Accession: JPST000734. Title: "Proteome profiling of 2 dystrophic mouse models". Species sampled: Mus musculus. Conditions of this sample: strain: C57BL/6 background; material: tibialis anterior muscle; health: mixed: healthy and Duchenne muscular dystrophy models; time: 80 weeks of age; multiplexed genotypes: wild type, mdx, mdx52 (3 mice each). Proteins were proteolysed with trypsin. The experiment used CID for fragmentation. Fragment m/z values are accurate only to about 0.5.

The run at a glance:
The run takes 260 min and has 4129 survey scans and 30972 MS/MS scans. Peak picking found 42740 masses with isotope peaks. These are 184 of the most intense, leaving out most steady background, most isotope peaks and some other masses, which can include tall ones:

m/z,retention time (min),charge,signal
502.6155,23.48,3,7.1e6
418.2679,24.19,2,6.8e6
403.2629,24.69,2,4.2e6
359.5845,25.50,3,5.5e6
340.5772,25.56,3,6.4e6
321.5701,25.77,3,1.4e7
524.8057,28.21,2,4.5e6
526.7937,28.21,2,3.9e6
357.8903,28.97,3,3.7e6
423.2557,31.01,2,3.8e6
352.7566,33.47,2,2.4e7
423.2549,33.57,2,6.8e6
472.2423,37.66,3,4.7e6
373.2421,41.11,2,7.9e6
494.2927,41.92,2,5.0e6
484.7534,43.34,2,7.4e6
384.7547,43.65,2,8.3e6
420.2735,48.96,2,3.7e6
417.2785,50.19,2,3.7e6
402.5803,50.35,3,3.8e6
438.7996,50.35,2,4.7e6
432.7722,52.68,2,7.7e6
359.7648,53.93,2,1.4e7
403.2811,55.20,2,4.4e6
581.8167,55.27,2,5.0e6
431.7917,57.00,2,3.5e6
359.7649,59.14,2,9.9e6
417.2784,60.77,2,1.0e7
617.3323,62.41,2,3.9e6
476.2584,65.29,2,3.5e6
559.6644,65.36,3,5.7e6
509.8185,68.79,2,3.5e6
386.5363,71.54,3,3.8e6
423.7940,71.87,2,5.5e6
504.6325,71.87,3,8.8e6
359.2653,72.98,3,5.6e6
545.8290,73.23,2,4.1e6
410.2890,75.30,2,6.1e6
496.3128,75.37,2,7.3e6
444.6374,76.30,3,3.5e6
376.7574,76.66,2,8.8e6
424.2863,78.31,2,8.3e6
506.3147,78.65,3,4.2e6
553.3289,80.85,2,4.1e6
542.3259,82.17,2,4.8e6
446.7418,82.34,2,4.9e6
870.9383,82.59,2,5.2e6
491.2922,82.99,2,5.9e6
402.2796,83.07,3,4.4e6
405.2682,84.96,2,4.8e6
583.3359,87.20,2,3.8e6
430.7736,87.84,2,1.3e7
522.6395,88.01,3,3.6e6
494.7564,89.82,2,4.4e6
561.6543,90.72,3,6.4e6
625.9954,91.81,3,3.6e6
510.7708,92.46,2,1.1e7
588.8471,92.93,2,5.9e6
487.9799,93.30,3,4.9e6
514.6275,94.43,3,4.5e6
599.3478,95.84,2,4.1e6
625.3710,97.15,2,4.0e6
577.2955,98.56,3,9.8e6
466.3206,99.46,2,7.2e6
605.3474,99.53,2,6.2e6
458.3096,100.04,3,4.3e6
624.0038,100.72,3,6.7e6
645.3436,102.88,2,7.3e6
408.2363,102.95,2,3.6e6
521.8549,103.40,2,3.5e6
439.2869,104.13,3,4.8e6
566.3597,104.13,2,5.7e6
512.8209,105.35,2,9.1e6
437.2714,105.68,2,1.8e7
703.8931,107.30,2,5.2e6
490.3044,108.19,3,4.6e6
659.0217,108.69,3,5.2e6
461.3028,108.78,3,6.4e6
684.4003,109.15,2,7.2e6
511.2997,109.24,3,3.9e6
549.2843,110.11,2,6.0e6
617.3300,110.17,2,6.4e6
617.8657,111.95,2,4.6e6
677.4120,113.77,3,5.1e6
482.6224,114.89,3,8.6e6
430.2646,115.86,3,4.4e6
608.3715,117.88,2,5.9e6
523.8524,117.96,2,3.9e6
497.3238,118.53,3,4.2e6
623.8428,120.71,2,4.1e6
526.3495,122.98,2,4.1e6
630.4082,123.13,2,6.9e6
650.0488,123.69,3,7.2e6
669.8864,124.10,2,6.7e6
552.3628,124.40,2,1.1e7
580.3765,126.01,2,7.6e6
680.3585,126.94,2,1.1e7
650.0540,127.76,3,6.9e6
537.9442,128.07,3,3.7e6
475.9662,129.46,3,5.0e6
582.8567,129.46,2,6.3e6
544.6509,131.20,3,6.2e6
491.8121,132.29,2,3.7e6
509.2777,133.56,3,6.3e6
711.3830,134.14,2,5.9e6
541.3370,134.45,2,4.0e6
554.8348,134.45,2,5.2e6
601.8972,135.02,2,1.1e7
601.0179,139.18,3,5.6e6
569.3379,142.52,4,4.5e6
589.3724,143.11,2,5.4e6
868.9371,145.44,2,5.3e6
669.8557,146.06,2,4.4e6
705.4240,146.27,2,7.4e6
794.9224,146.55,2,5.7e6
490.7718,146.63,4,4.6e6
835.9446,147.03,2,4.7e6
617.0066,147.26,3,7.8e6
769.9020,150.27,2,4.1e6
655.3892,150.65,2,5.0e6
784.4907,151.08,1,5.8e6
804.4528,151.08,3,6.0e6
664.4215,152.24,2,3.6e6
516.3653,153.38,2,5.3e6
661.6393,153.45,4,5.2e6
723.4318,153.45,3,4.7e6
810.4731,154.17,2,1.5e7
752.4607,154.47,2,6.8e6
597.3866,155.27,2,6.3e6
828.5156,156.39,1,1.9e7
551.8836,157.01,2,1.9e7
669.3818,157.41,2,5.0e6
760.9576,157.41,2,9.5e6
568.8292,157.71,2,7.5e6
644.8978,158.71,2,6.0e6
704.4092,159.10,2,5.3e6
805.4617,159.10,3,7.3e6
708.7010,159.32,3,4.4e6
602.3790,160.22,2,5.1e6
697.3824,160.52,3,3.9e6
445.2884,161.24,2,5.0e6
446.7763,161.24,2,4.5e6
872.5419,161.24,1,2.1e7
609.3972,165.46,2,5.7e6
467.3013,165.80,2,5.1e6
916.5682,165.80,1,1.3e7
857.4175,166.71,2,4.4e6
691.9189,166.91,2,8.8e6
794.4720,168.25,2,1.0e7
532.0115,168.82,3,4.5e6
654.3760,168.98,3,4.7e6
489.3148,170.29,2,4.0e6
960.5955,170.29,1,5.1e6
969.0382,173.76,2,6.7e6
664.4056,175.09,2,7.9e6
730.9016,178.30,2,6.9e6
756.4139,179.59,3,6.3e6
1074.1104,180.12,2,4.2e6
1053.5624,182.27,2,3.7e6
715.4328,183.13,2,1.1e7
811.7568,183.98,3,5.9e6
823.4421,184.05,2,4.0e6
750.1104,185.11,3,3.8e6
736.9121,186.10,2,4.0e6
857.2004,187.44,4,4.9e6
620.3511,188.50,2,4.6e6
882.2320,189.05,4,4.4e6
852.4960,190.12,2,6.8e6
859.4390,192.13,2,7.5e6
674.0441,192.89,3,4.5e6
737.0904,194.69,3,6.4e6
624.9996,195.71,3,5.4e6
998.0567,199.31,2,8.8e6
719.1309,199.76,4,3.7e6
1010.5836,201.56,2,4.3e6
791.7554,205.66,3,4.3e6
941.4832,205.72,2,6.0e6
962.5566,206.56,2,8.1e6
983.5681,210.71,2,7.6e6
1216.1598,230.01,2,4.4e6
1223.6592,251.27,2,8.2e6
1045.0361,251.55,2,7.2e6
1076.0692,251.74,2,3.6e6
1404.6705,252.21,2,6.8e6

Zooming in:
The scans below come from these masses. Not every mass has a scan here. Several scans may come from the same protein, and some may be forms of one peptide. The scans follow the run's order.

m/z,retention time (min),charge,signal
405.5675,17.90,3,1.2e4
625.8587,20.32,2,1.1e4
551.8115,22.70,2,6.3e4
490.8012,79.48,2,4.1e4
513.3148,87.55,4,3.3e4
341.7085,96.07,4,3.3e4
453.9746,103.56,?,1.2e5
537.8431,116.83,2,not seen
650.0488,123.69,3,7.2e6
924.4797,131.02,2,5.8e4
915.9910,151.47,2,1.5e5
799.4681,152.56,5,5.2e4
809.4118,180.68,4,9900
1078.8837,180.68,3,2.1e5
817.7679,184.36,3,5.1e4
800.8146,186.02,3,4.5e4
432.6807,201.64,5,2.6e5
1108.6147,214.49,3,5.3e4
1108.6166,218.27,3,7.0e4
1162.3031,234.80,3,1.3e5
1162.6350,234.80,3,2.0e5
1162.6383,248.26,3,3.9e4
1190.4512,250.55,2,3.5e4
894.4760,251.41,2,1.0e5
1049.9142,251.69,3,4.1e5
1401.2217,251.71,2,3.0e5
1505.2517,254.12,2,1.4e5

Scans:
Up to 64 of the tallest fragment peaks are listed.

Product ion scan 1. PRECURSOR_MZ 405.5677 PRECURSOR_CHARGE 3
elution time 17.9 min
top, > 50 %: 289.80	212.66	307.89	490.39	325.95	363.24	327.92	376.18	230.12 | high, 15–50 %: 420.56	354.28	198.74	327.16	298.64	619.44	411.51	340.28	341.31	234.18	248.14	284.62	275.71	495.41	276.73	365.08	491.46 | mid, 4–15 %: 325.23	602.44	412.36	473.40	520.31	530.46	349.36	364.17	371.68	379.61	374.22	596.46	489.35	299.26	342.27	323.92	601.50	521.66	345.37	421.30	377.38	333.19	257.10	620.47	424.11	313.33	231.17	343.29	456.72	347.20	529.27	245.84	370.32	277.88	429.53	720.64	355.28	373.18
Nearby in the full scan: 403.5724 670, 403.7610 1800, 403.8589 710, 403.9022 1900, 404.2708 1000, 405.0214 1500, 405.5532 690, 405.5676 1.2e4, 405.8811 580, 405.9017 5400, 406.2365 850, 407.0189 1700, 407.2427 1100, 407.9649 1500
Best match: (+42.01)-LPLTEENK(+229.16) (confidence 0.90)
From: tRNA pseudouridine synthase Pus10 (Pus10, Q9D3U0)
Assigned peaks: 234.18 is b(4)^2, 245.84 is y(2)^2, 289.80 is b(5)-H2O^2, 298.64 is b(5)^2, 354.28 is b(6)-H2O^2, 363.24 is b(6)^2, 376.18 is y(1), 377.38 is y(1) iso1, 420.56 is b(7)^2, 490.39 is y(2), 491.46 is y(2) iso1, 530.46 is y(7)^2, 596.46 is b(5), 601.50 is y(3)-H2O, 602.44 is y(3)-NH3, 619.44 is y(3), 620.47 is y(3) iso1

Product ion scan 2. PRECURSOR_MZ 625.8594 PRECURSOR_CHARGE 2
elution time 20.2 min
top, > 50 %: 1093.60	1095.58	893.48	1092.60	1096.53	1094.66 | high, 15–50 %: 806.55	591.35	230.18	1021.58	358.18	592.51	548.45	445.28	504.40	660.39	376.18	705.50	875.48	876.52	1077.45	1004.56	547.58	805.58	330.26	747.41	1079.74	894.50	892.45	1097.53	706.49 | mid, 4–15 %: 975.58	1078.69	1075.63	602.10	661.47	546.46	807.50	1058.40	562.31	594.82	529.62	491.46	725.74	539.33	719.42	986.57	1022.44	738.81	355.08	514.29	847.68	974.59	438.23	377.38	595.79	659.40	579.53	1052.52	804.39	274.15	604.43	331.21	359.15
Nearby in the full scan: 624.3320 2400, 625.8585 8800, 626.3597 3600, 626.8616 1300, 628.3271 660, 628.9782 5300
Best match: (+229.16)-QSTNSGAK(+229.16) (confidence 0.99)
From: Junctophilin-2 (Jph2, Q9ET78)
Assigned peaks: 330.26 is a(1), 358.18 is b(1), 359.15 is b(1) iso1, 376.18 is y(1), 377.38 is y(1) iso1, 445.28 is b(2), 504.40 is y(3), 546.46 is b(3), 591.35 is y(4), 660.39 is b(4), 661.47 is b(4) iso1, 705.50 is y(5), 706.49 is y(5) iso1, 719.42 is a(5), 747.41 is b(5), 804.39 is b(6), 806.55 is y(6), 807.50 is y(6) iso1, 875.48 is b(7), 893.48 is y(7), 894.50 is y(7) iso1

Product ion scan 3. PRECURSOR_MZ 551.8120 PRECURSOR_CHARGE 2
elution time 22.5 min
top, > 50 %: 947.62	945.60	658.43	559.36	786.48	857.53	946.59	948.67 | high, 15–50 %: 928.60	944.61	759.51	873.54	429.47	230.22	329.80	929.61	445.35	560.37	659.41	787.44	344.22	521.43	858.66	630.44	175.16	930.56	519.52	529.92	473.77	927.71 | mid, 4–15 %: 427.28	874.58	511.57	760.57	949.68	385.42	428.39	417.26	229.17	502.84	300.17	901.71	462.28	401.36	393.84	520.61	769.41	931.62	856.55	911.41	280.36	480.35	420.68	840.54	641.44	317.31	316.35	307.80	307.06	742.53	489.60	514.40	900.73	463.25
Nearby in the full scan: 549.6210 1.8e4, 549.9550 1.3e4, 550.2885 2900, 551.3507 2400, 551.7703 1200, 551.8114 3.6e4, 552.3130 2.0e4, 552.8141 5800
Best match: (+229.16)-NTNVQAAR (confidence 0.99)
From: Carnitine O-palmitoyltransferase 1, muscle isoform (Cpt1b, Q924X2)
Assigned peaks: 175.16 is y(1), 229.17 is y(2)-NH3, 316.35 is a(1), 317.31 is y(3), 329.80 is y(6)^2, 344.22 is b(1), 417.26 is a(2), 427.28 is b(2)-H2O, 445.35 is b(2) or y(4), 559.36 is b(3), 560.37 is b(3) iso1, 630.44 is a(4), 641.44 is b(4)-NH3 or y(6)-NH3, 658.43 is y(6), 659.41 is y(6) iso1, 742.53 is y(7)-NH3, 759.51 is y(7), 760.57 is y(7) iso1, 769.41 is b(5)-NH3, 786.48 is b(5), 787.44 is b(5) iso1, 840.54 is b(6)-NH3, 857.53 is b(6), 858.66 is b(6) iso1, 928.60 is b(7), 929.61 is b(7) iso1

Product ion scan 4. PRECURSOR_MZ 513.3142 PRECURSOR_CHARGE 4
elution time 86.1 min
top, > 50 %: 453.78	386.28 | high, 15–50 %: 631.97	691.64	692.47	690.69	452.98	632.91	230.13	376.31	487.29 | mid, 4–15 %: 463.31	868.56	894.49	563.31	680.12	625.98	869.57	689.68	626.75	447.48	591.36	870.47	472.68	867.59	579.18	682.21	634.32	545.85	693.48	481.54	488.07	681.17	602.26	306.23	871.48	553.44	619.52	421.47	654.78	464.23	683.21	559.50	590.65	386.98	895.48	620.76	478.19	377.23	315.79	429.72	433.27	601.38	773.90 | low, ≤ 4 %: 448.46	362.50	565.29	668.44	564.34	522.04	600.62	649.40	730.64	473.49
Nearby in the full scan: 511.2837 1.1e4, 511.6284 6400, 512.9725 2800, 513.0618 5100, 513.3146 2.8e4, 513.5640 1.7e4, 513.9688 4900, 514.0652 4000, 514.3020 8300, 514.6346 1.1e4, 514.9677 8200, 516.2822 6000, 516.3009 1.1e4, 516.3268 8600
Best match: (+229.16)-K(+229.16)K(+229.16)PDSDTSQK(+229.16) (confidence 0.99)
From: Junctin (junctin, Q9EQ68)
Assigned peaks: 376.31 is y(1), 377.23 is y(1) iso1, 453.78 is b(6)^3, 487.29 is y(2)-NH3 or b(7)^3, 559.50 is a(1), 591.36 is y(3), 680.12 is b(6)^2, 730.64 is b(7)^2, 894.49 is y(6), 895.48 is y(6) iso1

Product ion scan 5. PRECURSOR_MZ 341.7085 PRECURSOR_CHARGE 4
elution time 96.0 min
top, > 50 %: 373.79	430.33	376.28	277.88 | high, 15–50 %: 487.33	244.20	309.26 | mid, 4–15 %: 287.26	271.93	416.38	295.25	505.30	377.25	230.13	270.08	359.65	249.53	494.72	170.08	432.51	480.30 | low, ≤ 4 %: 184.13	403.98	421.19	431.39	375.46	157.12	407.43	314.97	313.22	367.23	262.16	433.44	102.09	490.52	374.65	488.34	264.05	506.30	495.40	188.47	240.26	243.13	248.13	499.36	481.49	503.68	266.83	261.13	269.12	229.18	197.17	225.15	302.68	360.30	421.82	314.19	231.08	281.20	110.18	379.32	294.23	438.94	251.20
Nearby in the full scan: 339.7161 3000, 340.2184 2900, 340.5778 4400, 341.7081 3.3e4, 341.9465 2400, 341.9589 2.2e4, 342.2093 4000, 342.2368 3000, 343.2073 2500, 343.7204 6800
Best match: (+229.16)-HIHELEK(+229.16) (confidence 0.85)
From: Myosin-4 (Myh4, Q5SX39) (or a close relative)
Assigned peaks: 287.26 is b(5)^3, 309.26 is b(3)^2, 367.23 is b(1), 373.79 is b(4)^2, 376.28 is y(1), 377.25 is y(1) iso1, 430.33 is b(5)^2, 480.30 is b(2), 481.49 is b(2) iso1, 487.33 is y(2)-H2O, 488.34 is y(2)-H2O iso1, 494.72 is b(6)^2, 505.30 is y(2), 506.30 is y(2) iso1

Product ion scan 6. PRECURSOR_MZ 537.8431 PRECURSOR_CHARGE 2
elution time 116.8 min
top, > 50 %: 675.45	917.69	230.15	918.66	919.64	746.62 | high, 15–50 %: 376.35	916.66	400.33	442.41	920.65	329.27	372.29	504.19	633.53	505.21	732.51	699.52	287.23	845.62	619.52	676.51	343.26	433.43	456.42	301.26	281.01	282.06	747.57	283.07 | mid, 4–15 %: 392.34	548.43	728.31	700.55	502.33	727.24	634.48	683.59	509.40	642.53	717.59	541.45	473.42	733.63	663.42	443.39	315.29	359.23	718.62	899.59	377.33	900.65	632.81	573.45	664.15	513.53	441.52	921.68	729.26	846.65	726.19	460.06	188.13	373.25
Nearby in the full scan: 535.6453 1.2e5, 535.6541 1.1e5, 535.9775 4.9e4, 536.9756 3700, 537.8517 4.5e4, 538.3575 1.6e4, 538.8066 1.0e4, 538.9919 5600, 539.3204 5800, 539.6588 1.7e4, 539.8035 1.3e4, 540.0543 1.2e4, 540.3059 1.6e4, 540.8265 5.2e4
Best match: no confident match

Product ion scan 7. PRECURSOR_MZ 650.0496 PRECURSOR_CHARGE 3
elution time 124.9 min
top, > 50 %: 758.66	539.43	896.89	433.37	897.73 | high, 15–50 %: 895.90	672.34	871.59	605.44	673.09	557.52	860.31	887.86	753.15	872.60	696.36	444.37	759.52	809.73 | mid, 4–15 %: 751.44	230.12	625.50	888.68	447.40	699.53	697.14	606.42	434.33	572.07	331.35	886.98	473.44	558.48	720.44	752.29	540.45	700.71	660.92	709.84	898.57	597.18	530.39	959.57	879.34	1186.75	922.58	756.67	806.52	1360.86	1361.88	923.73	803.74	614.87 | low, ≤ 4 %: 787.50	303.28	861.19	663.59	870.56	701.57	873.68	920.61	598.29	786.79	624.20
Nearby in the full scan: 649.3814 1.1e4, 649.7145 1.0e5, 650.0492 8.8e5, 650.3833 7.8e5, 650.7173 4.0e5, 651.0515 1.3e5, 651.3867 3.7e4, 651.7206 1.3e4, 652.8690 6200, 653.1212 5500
Best match: (+229.16)-TLLAAGDK(+229.16)DGDGK(+229.16) (confidence 0.99)
From: Parvalbumin alpha (Pvalb, P32848)
Assigned peaks: 331.35 is b(1), 433.37 is y(2), 434.33 is y(2) iso1, 444.37 is b(2), 539.43 is y(6)^2, 557.52 is b(3), 558.48 is b(3) iso1, 597.18 is y(7)^2, 605.44 is y(4), 606.42 is y(4) iso1, 614.87 is b(8)^2, 625.50 is y(8)^2, 660.92 is y(9)^2, 663.59 is b(9)-H2O^2, 672.34 is b(9)^2, 696.36 is y(10)^2, 699.53 is b(5), 700.71 is b(5) iso1, 720.44 is y(5), 753.15 is y(11)^2, 756.67 is b(6), 758.66 is b(11)^2, 809.73 is y(12)^2, 871.59 is b(7), 872.60 is b(7) iso1

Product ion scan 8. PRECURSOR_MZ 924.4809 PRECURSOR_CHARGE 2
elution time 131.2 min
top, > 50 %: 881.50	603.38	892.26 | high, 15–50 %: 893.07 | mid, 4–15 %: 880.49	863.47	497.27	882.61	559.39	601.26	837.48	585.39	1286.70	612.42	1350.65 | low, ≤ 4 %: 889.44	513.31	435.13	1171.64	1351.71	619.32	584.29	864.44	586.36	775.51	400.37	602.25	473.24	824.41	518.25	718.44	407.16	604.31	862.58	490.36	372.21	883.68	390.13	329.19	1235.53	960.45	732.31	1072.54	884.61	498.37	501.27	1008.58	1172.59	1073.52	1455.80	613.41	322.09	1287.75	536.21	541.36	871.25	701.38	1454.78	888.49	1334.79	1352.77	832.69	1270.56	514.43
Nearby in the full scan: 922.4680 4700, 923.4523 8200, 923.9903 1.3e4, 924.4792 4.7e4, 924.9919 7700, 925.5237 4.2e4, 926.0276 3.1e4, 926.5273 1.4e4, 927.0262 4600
Best match: (+229.16)-VALVYGQM(+15.99)N(+0.98)EPPGAR (confidence 0.70)
From: ATP synthase F(1) complex catalytic subunit beta, mitochondrial (Atp5f1b, P56480), if the peptide is right
Assigned peaks: 329.19 is b(1), 372.21 is a(2), 497.27 is y(5), 498.37 is y(5) iso1, 513.31 is b(3), 514.43 is b(3) iso1, 612.42 is b(4), 613.41 is b(4) iso1, 775.51 is b(5), 1351.71 is b(10), 1352.77 is b(10) iso1

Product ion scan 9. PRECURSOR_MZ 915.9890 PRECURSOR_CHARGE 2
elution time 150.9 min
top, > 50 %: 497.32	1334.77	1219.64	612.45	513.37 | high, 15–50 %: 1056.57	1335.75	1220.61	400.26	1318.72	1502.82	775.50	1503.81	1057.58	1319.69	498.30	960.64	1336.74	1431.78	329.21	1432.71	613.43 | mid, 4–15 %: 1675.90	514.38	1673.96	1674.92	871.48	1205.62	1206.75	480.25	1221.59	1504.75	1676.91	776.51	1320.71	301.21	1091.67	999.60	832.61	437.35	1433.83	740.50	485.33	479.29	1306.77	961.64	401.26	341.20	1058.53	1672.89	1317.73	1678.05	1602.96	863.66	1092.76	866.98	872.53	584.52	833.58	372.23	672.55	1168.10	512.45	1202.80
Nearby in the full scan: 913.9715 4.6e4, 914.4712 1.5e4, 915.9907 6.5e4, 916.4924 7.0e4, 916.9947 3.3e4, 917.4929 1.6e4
Best match: (+229.16)-VALVYGQMNEPPGAR (confidence 0.99)
From: ATP synthase F(1) complex catalytic subunit beta, mitochondrial (Atp5f1b, P56480)
Assigned peaks: 301.21 is a(1), 329.21 is b(1), 372.23 is a(2), 400.26 is y(4) or b(2), 479.29 is y(5)-H2O, 480.25 is y(5)-NH3, 485.33 is a(3), 497.32 is y(5), 498.30 is y(5) iso1, 513.37 is b(3), 514.38 is b(3) iso1, 584.52 is a(4), 612.45 is b(4), 613.43 is b(4) iso1, 740.50 is y(7), 775.50 is b(5), 776.51 is b(5) iso1, 832.61 is b(6), 833.58 is b(6) iso1, 871.48 is y(8), 872.53 is y(8) iso1, 960.64 is b(7), 961.64 is b(7) iso1, 999.60 is y(9), 1056.57 is y(10), 1057.58 is y(10) iso1, 1091.67 is b(8), 1092.76 is b(8) iso1, 1205.62 is b(9), 1206.75 is b(9) iso1, 1219.64 is y(11), 1220.61 is y(11) iso1, 1306.77 is a(10), 1317.73 is b(10)-NH3, 1318.72 is y(12), 1319.69 is y(12) iso1, 1334.77 is b(10), 1335.75 is b(10) iso1, 1431.78 is y(13) or b(11), 1502.82 is y(14), 1503.81 is y(14) iso1

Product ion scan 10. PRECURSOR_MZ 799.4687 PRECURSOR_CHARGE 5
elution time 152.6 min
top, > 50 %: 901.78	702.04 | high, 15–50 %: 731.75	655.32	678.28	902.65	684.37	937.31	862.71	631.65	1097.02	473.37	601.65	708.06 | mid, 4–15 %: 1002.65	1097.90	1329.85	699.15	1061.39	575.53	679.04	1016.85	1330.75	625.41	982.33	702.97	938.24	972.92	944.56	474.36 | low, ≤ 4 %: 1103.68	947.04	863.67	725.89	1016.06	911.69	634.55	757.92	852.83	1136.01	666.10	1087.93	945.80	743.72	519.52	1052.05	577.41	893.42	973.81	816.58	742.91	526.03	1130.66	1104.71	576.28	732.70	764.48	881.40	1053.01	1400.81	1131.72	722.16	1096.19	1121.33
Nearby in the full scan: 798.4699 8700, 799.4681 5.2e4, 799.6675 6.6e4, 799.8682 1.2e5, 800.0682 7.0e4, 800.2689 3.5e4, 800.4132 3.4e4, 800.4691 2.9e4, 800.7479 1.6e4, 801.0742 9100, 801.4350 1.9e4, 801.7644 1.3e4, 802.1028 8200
Best match: (+229.16)-K(+229.16)ETAK(+229.16)PAAAPAPAASAAPEPLK(+229.16)DSAFDPK(+229.16) (confidence 0.90)
From: Myosin, light polypeptide 4 (Myl4, D6RFU4)
Assigned peaks: 473.37 is y(2), 474.36 is y(2) iso1, 655.32 is b(14)^3, 684.37 is b(15)^3, 731.75 is b(17)^3, 862.71 is b(11)^2, 893.42 is y(6), 901.78 is y(12)^2, 937.31 is y(13)^2, 982.33 is b(14)^2, 1016.06 is y(15)^2, 1061.39 is b(16)^2, 1097.02 is b(17)^2

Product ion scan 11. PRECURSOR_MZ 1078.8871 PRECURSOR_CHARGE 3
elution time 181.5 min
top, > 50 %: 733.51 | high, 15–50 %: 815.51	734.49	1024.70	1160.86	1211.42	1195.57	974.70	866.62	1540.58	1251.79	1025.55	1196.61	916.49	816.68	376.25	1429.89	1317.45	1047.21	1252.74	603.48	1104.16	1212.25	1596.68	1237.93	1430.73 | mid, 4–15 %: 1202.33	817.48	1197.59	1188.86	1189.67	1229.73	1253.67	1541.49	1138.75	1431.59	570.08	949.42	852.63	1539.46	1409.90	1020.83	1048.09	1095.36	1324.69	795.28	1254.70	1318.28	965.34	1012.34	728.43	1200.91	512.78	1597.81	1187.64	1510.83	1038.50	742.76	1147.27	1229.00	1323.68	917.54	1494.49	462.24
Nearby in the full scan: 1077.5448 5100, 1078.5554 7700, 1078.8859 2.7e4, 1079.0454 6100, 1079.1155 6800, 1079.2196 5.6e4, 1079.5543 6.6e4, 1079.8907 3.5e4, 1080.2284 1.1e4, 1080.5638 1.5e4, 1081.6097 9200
Best match: (+229.16)-MTPSGYTLDQC(+57.02)IQTGVDNPGHPFIK(+229.16) (confidence 0.99)
From: Creatine kinase S-type, mitochondrial (Ckmt2, Q6P8J7)
Assigned peaks: 376.25 is y(1), 462.24 is b(2), 512.78 is y(7)^2, 570.08 is y(8)^2, 733.51 is y(4), 734.49 is y(4) iso1, 852.63 is y(5)-H2O, 866.62 is b(6), 949.42 is b(7)-H2O, 1020.83 is y(16)^2, 1024.70 is y(7), 1025.55 is y(7) iso1, 1138.75 is y(8), 1195.57 is b(9), 1196.61 is b(9) iso1, 1251.79 is b(21)^2, 1323.68 is b(10), 1409.90 is y(11), 1510.83 is y(12), 1596.68 is b(12), 1597.81 is b(12) iso1

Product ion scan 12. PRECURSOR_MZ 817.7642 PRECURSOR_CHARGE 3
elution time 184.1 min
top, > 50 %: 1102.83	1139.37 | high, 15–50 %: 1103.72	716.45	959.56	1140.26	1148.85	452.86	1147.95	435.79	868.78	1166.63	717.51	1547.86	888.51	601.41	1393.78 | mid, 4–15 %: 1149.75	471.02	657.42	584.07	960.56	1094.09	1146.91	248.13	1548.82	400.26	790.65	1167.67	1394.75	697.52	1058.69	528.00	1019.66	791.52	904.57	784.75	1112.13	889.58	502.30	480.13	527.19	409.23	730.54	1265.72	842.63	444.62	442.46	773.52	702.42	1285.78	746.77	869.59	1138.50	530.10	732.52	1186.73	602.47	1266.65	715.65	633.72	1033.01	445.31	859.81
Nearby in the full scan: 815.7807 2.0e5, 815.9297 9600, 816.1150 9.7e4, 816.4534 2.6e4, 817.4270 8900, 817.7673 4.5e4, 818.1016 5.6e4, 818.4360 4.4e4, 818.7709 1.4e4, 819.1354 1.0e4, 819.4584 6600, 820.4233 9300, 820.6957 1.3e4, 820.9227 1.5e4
Best match: (+229.16)-GTGGVDTAAVADVYDISNIDRI (confidence 0.90)
From: Creatine kinase S-type, mitochondrial (Ckmt2, Q6P8J7)
Assigned peaks: 409.23 is b(7)^2, 445.31 is b(3), 502.30 is b(4), 601.41 is b(5), 602.47 is b(5) iso1, 697.52 is y(12)^2, 716.45 is b(6), 773.52 is y(14)-H2O^2, 868.78 is y(16)^2, 888.51 is b(8), 889.58 is b(8) iso1, 959.56 is b(9), 960.56 is b(9) iso1, 1033.01 is y(20)^2, 1058.69 is b(10), 1393.78 is y(12), 1394.75 is y(12) iso1

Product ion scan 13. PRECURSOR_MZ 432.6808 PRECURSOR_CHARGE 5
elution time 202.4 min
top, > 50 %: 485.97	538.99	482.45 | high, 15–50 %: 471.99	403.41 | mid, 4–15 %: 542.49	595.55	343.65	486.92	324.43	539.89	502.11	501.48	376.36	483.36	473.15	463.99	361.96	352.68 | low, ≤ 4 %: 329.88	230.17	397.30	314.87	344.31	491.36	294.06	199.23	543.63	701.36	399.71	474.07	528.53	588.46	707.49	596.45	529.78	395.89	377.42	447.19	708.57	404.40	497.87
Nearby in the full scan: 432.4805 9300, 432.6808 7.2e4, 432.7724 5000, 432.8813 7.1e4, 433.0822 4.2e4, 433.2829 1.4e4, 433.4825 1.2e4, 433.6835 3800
Best match: (+229.16)-K(+229.16)VFHILDK(+229.16)DK(+229.16) (confidence 0.99)
From: Parvalbumin alpha (Pvalb, P32848)
Assigned peaks: 343.65 is b(2)^2, 376.36 is y(1), 377.42 is y(1) iso1, 482.45 is y(4)^2, 485.97 is b(4)^2, 491.36 is y(2), 538.99 is y(5)^2, 542.49 is b(5)^2, 595.55 is y(6)^2 or b(9)^3

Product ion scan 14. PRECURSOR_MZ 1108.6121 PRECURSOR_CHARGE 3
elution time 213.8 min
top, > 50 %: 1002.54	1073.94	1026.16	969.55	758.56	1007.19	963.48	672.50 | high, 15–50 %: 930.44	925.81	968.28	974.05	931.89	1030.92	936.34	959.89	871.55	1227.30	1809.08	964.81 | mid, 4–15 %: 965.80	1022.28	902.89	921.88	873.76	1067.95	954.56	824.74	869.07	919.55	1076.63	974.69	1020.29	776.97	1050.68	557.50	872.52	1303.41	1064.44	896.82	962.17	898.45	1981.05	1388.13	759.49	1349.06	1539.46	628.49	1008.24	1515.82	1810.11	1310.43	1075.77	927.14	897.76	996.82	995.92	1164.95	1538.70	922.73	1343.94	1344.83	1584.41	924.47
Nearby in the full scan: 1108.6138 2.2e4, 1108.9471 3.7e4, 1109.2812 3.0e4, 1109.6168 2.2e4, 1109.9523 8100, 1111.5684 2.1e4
Best match: (+229.16)-TLLAAGDK(+229.16)DGDGK(+229.16)IGVEEFSTLVAE(+14.02)S (confidence 0.20); (+229.16)-TLLAAGDK(+229.16)DGDGK(+229.16)IGVEE(+14.02)FSTLVAES (confidence 0.10); (+229.16)-TLLAAGDK(+229.16)DGDGK(+229.16)IGVE(+14.02)EFSTLVAES (confidence 0.05)
The peaks do not settle the modification site.
From: Parvalbumin alpha (Pvalb, P32848), if the peptide is right
Assigned peaks for the first candidate: 557.50 is b(3), 628.49 is b(4), 672.50 is b(9)^2, 758.56 is b(11)^2, 776.97 is b(17)^3, 869.07 is b(19)^3, 871.55 is b(7), 872.52 is b(7) iso1, 931.89 is b(21)^3, 969.55 is b(22)^3, 1002.54 is b(23)^3, 1022.28 is b(14)^2, 1026.16 is b(24)^3, 1050.68 is b(15)^2, 1067.95 is b(25)-H2O^3 or b(25)-NH3^3, 1073.94 is b(25)^3, 1164.95 is b(17)^2, 1227.30 is y(19)^2, 1343.94 is b(9), 1344.83 is b(9) iso1, 1349.06 is y(22)^2, 1515.82 is b(11), 1538.70 is b(24)^2, 1809.08 is y(15), 1810.11 is y(15) iso1, 1981.05 is y(17)

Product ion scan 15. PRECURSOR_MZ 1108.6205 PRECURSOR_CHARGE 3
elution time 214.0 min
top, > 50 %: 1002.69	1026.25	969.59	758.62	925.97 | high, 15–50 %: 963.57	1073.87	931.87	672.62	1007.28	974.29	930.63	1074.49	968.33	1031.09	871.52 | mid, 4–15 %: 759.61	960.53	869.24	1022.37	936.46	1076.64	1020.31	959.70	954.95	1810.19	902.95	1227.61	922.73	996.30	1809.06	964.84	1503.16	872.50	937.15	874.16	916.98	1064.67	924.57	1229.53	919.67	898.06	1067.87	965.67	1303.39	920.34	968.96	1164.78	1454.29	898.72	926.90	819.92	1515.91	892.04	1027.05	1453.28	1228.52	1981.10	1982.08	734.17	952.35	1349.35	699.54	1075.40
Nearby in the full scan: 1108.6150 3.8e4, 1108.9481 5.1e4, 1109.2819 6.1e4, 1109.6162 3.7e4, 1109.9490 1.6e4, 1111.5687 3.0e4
Best match: (+229.16)-TLLAAGDK(+229.16)DGDGK(+229.16)IGVEEFSTLVAE(+14.02)S (confidence 0.35)
From: Parvalbumin alpha (Pvalb, P32848), if the peptide is right
Assigned peaks: 672.62 is b(9)^2, 699.54 is b(5), 758.62 is b(11)^2, 869.24 is b(19)^3, 871.52 is b(7), 872.50 is b(7) iso1, 931.87 is b(21)^3, 954.95 is y(24)-H2O^3, 969.59 is b(22)^3, 1002.69 is b(23)^3, 1022.37 is b(14)^2, 1026.25 is b(24)^3, 1073.87 is b(25)^3, 1164.78 is b(17)^2, 1227.61 is y(19)^2, 1229.53 is b(18)^2, 1453.28 is b(22)^2, 1503.16 is b(23)^2, 1515.91 is b(11), 1809.06 is y(15), 1810.19 is y(15) iso1, 1981.10 is y(17), 1982.08 is y(17) iso1

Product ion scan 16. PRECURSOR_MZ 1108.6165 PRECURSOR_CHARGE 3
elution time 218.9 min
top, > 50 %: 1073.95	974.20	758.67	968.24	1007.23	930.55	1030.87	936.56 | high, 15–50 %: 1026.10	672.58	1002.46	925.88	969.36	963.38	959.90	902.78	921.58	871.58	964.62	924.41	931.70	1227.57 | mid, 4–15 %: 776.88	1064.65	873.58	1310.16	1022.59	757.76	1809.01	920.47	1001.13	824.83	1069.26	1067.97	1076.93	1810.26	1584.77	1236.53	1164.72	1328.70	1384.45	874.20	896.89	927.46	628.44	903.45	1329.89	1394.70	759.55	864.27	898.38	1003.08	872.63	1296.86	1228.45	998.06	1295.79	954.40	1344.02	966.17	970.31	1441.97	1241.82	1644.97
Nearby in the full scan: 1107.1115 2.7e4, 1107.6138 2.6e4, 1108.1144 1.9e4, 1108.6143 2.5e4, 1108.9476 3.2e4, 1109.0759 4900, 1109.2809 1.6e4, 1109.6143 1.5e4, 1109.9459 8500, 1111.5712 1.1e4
Best match: (+229.16)-TLLAAGDK(+229.16)DGDGK(+229.16)IGVEE(+14.02)FSTLVAES (confidence 0.20); (+229.16)-TLLAAGDK(+229.16)DGDGK(+229.16)IGVE(+14.02)EFSTLVAES (confidence 0.10)
The peaks do not settle the modification site.
From: Parvalbumin alpha (Pvalb, P32848), if the peptide is right
Assigned peaks for the first candidate: 628.44 is b(4), 672.58 is b(9)^2, 758.67 is b(11)^2, 776.88 is b(17)^3, 824.83 is b(18)^3, 871.58 is b(7), 872.63 is b(7) iso1, 873.58 is b(19)^3, 902.78 is b(20)^3, 936.56 is b(21)^3, 974.20 is b(22)^3, 1007.23 is b(23)^3, 1022.59 is b(14)^2, 1030.87 is b(24)^3, 1073.95 is b(25)^3, 1164.72 is b(17)^2, 1236.53 is b(18)^2, 1310.16 is b(19)^2, 1384.45 is y(23)^2, 1394.70 is y(13), 1809.01 is y(15)

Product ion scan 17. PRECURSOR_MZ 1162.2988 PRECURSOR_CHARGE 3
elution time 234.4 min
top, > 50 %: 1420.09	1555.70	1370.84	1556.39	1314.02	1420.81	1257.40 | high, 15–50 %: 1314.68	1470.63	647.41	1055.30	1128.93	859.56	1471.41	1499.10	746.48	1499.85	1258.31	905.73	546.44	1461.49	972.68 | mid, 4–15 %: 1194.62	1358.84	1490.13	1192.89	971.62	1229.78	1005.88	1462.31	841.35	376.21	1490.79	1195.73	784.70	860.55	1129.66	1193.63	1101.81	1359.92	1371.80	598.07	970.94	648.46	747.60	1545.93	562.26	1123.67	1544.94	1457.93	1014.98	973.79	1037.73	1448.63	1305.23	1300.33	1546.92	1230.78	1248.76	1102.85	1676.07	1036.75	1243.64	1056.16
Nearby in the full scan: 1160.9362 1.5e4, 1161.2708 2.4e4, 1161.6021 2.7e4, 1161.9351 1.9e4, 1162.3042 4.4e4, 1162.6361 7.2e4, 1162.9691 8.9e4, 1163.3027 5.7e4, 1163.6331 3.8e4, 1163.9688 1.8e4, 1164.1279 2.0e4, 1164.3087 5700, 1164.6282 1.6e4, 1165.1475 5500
Best match: (+229.16)-QFAPIHAEAPEFIEMSVEQEILVTGIK(+229.16) (confidence 0.99)
From: ATP synthase F(1) complex catalytic subunit beta, mitochondrial (Atp5f1b, P56480)
Assigned peaks: 376.21 is y(1), 546.44 is y(3), 562.26 is b(8)^2, 598.07 is b(9)^2, 647.41 is y(4), 648.46 is y(4) iso1, 746.48 is y(5), 747.60 is y(5) iso1, 784.70 is b(12)^2, 841.35 is b(13)^2, 859.56 is y(6), 860.55 is y(6) iso1, 905.73 is b(14)^2, 970.94 is b(15)^2, 972.68 is y(7), 973.79 is y(7) iso1, 1014.98 is b(16)^2, 1055.30 is b(17)-H2O^2, 1101.81 is y(8), 1102.85 is y(8) iso1, 1123.67 is b(8), 1128.93 is b(18)^2, 1192.89 is b(19)^2, 1194.62 is b(9), 1195.73 is b(9) iso1, 1229.78 is y(9), 1230.78 is y(9) iso1, 1257.40 is b(20)^2, 1314.02 is b(21)^2, 1358.84 is y(10), 1359.92 is y(10) iso1, 1420.09 is b(23)^2, 1420.81 is b(11), 1457.93 is y(11), 1461.49 is b(24)-H2O^2, 1470.63 is b(24)^2, 1490.79 is y(25)^2, 1499.10 is b(25)^2, 1544.94 is y(12), 1545.93 is y(12) iso1, 1555.70 is b(26)^2, 1676.07 is y(13)

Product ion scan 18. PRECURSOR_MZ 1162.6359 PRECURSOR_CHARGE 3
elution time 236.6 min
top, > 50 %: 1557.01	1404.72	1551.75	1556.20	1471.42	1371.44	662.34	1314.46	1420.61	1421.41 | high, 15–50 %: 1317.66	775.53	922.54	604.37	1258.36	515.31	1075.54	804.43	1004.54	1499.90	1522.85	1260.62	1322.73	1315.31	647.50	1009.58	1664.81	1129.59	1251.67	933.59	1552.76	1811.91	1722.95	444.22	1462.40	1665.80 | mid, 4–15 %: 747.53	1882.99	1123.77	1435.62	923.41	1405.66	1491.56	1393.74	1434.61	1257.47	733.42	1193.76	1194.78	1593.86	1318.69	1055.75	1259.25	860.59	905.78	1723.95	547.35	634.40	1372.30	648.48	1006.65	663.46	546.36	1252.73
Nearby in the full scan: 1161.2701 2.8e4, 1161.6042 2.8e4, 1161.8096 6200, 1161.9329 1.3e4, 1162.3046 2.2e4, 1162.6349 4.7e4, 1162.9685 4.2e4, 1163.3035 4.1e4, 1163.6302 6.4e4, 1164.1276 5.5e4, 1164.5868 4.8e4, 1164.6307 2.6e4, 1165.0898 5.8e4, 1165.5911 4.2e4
Best match: (+229.16)-QFAPIHAEAPEFIEMSVEQEILVTGIK(+229.16) via the M+1 peak (confidence 0.35); (+229.16)-QFAPIHAEAPEFIEMSVEQ(+0.98)EILVTGIK(+229.16) (confidence 0.05)
A deamidated peptide is hard to tell from a heavier isotope of the unmodified one.
From: ATP synthase F(1) complex catalytic subunit beta, mitochondrial (Atp5f1b, P56480), if the peptide is right
Assigned peaks for the first candidate: 546.36 is y(3), 647.50 is y(4), 648.48 is y(4) iso1, 905.78 is b(14)^2, 1123.77 is b(8), 1257.47 is b(20)^2, 1420.61 is b(11)

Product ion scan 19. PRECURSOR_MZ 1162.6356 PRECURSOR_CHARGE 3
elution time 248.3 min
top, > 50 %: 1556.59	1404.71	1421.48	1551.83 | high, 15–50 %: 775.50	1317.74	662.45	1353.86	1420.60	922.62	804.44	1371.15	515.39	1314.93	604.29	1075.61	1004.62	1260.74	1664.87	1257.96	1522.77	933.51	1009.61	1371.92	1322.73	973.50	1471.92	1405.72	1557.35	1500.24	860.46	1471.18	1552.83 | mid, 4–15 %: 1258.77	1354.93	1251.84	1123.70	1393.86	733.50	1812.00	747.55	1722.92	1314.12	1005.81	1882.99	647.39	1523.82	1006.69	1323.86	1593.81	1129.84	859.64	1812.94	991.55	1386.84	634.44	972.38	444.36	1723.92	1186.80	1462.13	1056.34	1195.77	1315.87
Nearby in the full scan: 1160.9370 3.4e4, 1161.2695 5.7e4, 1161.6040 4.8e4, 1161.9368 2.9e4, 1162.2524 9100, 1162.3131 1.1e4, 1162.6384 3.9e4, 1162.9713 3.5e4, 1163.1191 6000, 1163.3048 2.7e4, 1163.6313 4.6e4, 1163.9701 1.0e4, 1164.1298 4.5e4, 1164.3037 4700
Best match: no reliable match

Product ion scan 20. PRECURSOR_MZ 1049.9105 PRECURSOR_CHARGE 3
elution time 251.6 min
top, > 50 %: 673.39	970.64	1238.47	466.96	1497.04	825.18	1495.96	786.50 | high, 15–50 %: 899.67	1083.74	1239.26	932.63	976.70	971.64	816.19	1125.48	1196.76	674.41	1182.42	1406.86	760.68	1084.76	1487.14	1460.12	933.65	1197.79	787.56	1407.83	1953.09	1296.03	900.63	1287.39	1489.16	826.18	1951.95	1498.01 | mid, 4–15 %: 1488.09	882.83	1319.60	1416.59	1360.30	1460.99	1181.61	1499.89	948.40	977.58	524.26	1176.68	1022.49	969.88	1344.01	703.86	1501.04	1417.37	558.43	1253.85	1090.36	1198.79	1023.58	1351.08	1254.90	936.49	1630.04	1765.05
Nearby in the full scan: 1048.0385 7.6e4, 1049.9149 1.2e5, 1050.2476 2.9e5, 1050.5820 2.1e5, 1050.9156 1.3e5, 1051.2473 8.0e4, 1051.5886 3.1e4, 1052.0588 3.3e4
Best match: (+229.16)-SLQDIIAILGMDELSE(+14.02)EDK(+229.16)LTVSR (confidence 0.70); (+229.16)-SLQDIIAILGMDELSEE(+14.02)DK(+229.16)LTVSR (confidence 0.15)
The peaks do not settle the modification site.
From: ATP synthase F(1) complex catalytic subunit beta, mitochondrial (Atp5f1b, P56480)
Assigned peaks for the first candidate: 466.96 is y(6)^2, 558.43 is b(3), 673.39 is b(4), 674.41 is b(4) iso1, 703.86 is y(10)^2, 760.68 is y(11)^2, 786.50 is b(5), 787.56 is b(5) iso1, 816.19 is y(12)-H2O^2, 825.18 is y(12)^2, 882.83 is y(13)^2, 899.67 is b(6), 900.63 is b(6) iso1, 932.63 is y(6), 933.65 is y(6) iso1, 948.40 is y(14)^2, 970.64 is b(7), 971.64 is b(7) iso1, 976.70 is y(15)^2, 1083.74 is b(8), 1084.76 is b(8) iso1, 1125.48 is y(18)^2, 1176.68 is y(8), 1181.61 is y(19)^2, 1196.76 is b(9), 1197.79 is b(9) iso1, 1238.47 is y(20)^2, 1253.85 is b(10), 1254.90 is b(10) iso1, 1287.39 is b(19)^2, 1296.03 is y(21)^2, 1344.01 is b(20)^2, 1406.86 is y(10), 1407.83 is y(10) iso1, 1416.59 is y(23)^2, 1499.89 is b(12), 1501.04 is b(12) iso1, 1951.95 is y(15), 1953.09 is y(15) iso1

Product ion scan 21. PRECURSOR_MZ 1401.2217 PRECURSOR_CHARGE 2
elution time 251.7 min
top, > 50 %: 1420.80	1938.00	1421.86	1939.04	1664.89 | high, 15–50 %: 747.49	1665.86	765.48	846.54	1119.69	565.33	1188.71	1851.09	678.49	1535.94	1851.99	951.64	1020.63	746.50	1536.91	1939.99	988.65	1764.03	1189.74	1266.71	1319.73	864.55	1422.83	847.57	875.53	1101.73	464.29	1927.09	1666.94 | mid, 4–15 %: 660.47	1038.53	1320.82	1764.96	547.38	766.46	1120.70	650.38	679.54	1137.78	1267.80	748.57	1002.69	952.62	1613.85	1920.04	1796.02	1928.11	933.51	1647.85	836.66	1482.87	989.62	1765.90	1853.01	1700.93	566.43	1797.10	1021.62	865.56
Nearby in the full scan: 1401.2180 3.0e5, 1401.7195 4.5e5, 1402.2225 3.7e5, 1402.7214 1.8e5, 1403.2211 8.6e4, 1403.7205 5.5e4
Best match: (+229.16)-AYTISVSSVEDTMSLLEC(+57.02)LGQIR (confidence 0.99)
From: Ryanodine receptor 1 (Ryr1, E9PZQ0)
Assigned peaks: 464.29 is b(2), 547.38 is b(3)-H2O, 565.33 is b(3), 566.43 is b(3) iso1, 660.47 is b(4)-H2O, 678.49 is b(4), 679.54 is b(4) iso1, 746.50 is y(6), 747.49 is b(5)-H2O, 748.57 is b(5)-H2O iso1, 765.48 is b(5), 766.46 is b(5) iso1, 836.66 is a(6), 846.54 is b(6)-H2O, 847.57 is b(6)-H2O iso1, 864.55 is b(6), 865.56 is b(6) iso1, 875.53 is y(7), 951.64 is b(7), 952.62 is b(7) iso1, 988.65 is y(8), 989.62 is y(8) iso1, 1020.63 is b(8)-H2O, 1021.62 is b(8)-H2O iso1, 1038.53 is b(8), 1101.73 is y(9), 1137.78 is b(9), 1188.71 is y(10), 1189.74 is y(10) iso1, 1266.71 is b(10), 1267.80 is b(10) iso1, 1319.73 is y(11), 1320.82 is y(11) iso1, 1420.80 is y(12), 1421.86 is y(12) iso1, 1482.87 is b(12), 1535.94 is y(13), 1536.91 is y(13) iso1, 1613.85 is b(13), 1647.85 is y(14)-NH3, 1664.89 is y(14), 1665.86 is y(14) iso1, 1700.93 is b(14), 1764.03 is y(15), 1764.96 is y(15) iso1, 1796.02 is b(15)-H2O, 1797.10 is b(15)-H2O iso1, 1851.09 is y(16), 1851.99 is y(16) iso1, 1920.04 is y(17)-H2O, 1927.09 is b(16), 1928.11 is b(16) iso1, 1938.00 is y(17), 1939.04 is y(17) iso1

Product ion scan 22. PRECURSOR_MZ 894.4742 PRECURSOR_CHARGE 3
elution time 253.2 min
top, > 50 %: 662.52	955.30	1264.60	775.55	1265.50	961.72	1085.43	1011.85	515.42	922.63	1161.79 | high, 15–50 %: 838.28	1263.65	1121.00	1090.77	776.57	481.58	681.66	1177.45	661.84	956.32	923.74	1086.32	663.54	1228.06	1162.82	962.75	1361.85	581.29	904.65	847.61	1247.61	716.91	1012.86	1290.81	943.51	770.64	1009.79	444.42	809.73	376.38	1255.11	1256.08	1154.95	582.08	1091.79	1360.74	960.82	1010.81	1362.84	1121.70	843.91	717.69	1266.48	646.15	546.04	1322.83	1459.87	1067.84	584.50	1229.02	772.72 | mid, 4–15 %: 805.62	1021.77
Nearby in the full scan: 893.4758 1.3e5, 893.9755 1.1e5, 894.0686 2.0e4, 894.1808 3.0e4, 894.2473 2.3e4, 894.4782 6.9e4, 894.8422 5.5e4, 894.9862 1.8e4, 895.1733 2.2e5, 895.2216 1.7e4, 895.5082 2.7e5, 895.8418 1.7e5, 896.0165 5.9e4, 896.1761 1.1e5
Best match: none found

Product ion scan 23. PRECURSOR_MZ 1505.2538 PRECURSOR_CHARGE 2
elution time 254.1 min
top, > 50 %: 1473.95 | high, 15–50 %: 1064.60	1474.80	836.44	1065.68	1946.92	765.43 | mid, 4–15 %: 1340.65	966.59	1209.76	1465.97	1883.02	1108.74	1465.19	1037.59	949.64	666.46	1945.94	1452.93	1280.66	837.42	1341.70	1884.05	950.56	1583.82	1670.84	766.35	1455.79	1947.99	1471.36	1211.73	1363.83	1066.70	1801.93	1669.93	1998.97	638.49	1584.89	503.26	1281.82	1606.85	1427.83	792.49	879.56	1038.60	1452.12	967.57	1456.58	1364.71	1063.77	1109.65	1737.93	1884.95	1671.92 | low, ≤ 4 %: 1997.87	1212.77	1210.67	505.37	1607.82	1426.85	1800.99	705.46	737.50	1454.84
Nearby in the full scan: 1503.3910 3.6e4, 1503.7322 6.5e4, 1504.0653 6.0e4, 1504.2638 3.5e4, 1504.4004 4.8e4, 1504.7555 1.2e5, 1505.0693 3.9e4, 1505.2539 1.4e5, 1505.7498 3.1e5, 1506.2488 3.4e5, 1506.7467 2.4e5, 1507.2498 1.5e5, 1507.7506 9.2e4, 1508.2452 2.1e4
Best match: (+229.16)-LC(+57.02)YVALDFEQ(+0.98)EMATAASSSSLEK(+229.16) (confidence 0.80); (+229.16)-LC(+57.02)YVALDFEQEMATAASSSSLEK(+229.16) via the M+1 peak (confidence 0.15)
A deamidated peptide is hard to tell from a heavier isotope of the unmodified one.
From: Actin, cytoplasmic 2 (Actg1, P63260) (or a close relative)
Assigned peaks for the first candidate: 503.26 is b(2), 505.37 is y(2), 638.49 is a(3), 666.46 is b(3), 705.46 is y(4), 737.50 is a(4), 765.43 is b(4), 766.35 is b(4) iso1, 792.49 is y(5), 836.44 is b(5), 837.42 is b(5) iso1, 879.56 is y(6), 949.64 is b(6), 950.56 is b(6) iso1, 966.59 is y(7), 967.57 is y(7) iso1, 1037.59 is y(8), 1038.60 is y(8) iso1, 1064.60 is b(7), 1065.68 is b(7) iso1, 1108.74 is y(9), 1109.65 is y(9) iso1, 1209.76 is y(10), 1210.67 is y(10) iso1, 1211.73 is b(8), 1212.77 is b(8) iso1, 1280.66 is y(11), 1281.82 is y(11) iso1, 1340.65 is b(9), 1341.70 is b(9) iso1, 1669.93 is y(14), 1670.84 is y(14) iso1, 1800.99 is b(13), 1945.94 is y(16)

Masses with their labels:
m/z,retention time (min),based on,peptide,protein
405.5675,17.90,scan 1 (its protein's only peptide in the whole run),(+42.01)-LPLTEENK(+229.16),Pus10 (rests on one peptide)
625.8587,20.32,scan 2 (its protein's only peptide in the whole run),(+229.16)-QSTNSGAK(+229.16),Jph2 (rests on one peptide)
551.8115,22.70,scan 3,(+229.16)-NTNVQAAR,Cpt1b
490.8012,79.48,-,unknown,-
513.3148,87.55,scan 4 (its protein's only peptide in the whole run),(+229.16)-K(+229.16)K(+229.16)PDSDTSQK(+229.16),junctin (rests on one peptide)
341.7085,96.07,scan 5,(+229.16)-HIHELEK(+229.16),Myh4 (or a close relative)
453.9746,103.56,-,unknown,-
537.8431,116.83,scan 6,unknown,-
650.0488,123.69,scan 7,(+229.16)-TLLAAGDK(+229.16)DGDGK(+229.16),Pvalb
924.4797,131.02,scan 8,(+229.16)-VALVYGQM(+15.99)N(+0.98)EPPGAR (uncertain),"Atp5f1b, if the peptide is right"
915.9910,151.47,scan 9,(+229.16)-VALVYGQMNEPPGAR,Atp5f1b
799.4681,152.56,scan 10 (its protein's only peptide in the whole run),(+229.16)-K(+229.16)ETAK(+229.16)PAAAPAPAASAAPEPLK(+229.16)DSAFDPK(+229.16),Myl4 (rests on one peptide)
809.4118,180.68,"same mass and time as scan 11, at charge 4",(+229.16)-MTPSGYTLDQC(+57.02)IQTGVDNPGHPFIK(+229.16),Ckmt2
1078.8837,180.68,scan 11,(+229.16)-MTPSGYTLDQC(+57.02)IQTGVDNPGHPFIK(+229.16),Ckmt2
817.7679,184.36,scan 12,(+229.16)-GTGGVDTAAVADVYDISNIDRI,Ckmt2
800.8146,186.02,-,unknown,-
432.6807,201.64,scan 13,(+229.16)-K(+229.16)VFHILDK(+229.16)DK(+229.16),Pvalb
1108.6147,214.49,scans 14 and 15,(+229.16)-TLLAAGDK(+229.16)DGDGK(+229.16)IGVEEFSTLVAE(+14.02)S (only a guess),"Pvalb, if the peptide is right"
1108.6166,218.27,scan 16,(+229.16)-TLLAAGDK(+229.16)DGDGK(+229.16)IGVEE(+14.02)FSTLVAES (only a guess),"Pvalb, if the peptide is right"
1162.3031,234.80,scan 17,(+229.16)-QFAPIHAEAPEFIEMSVEQEILVTGIK(+229.16),Atp5f1b
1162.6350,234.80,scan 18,(+229.16)-QFAPIHAEAPEFIEMSVEQEILVTGIK(+229.16) via the M+1 peak (only a guess),"Atp5f1b, if the peptide is right"
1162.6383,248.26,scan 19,unknown,-
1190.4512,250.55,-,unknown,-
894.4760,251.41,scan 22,unknown,-
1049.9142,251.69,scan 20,(+229.16)-SLQDIIAILGMDELSE(+14.02)EDK(+229.16)LTVSR (site uncertain),Atp5f1b
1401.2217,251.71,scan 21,(+229.16)-AYTISVSSVEDTMSLLEC(+57.02)LGQIR,Ryr1
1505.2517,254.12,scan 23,(+229.16)-LC(+57.02)YVALDFEQ(+0.98)EMATAASSSSLEK(+229.16) (uncertain),Actg1 (or a close relative)

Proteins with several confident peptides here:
- Scans 7 and 13: 2 peptides of Parvalbumin alpha (Pvalb, P32848). These scans cover residues 46-55 and 85-97 of its 110 residues. Scans 14, 15 and 16 may belong here too.
- Scans 9, 17 and 20: 3 peptides of ATP synthase F(1) complex catalytic subunit beta, mitochondrial (Atp5f1b, P56480). These scans cover residues 162-188, 265-279 and 433-456 of its 529 residues. Scans 8 and 18 may belong here too.
- Scans 11 and 12: 2 peptides of Creatine kinase S-type, mitochondrial (Ckmt2, Q6P8J7). These scans cover residues 80-104 and 355-376 of its 419 residues.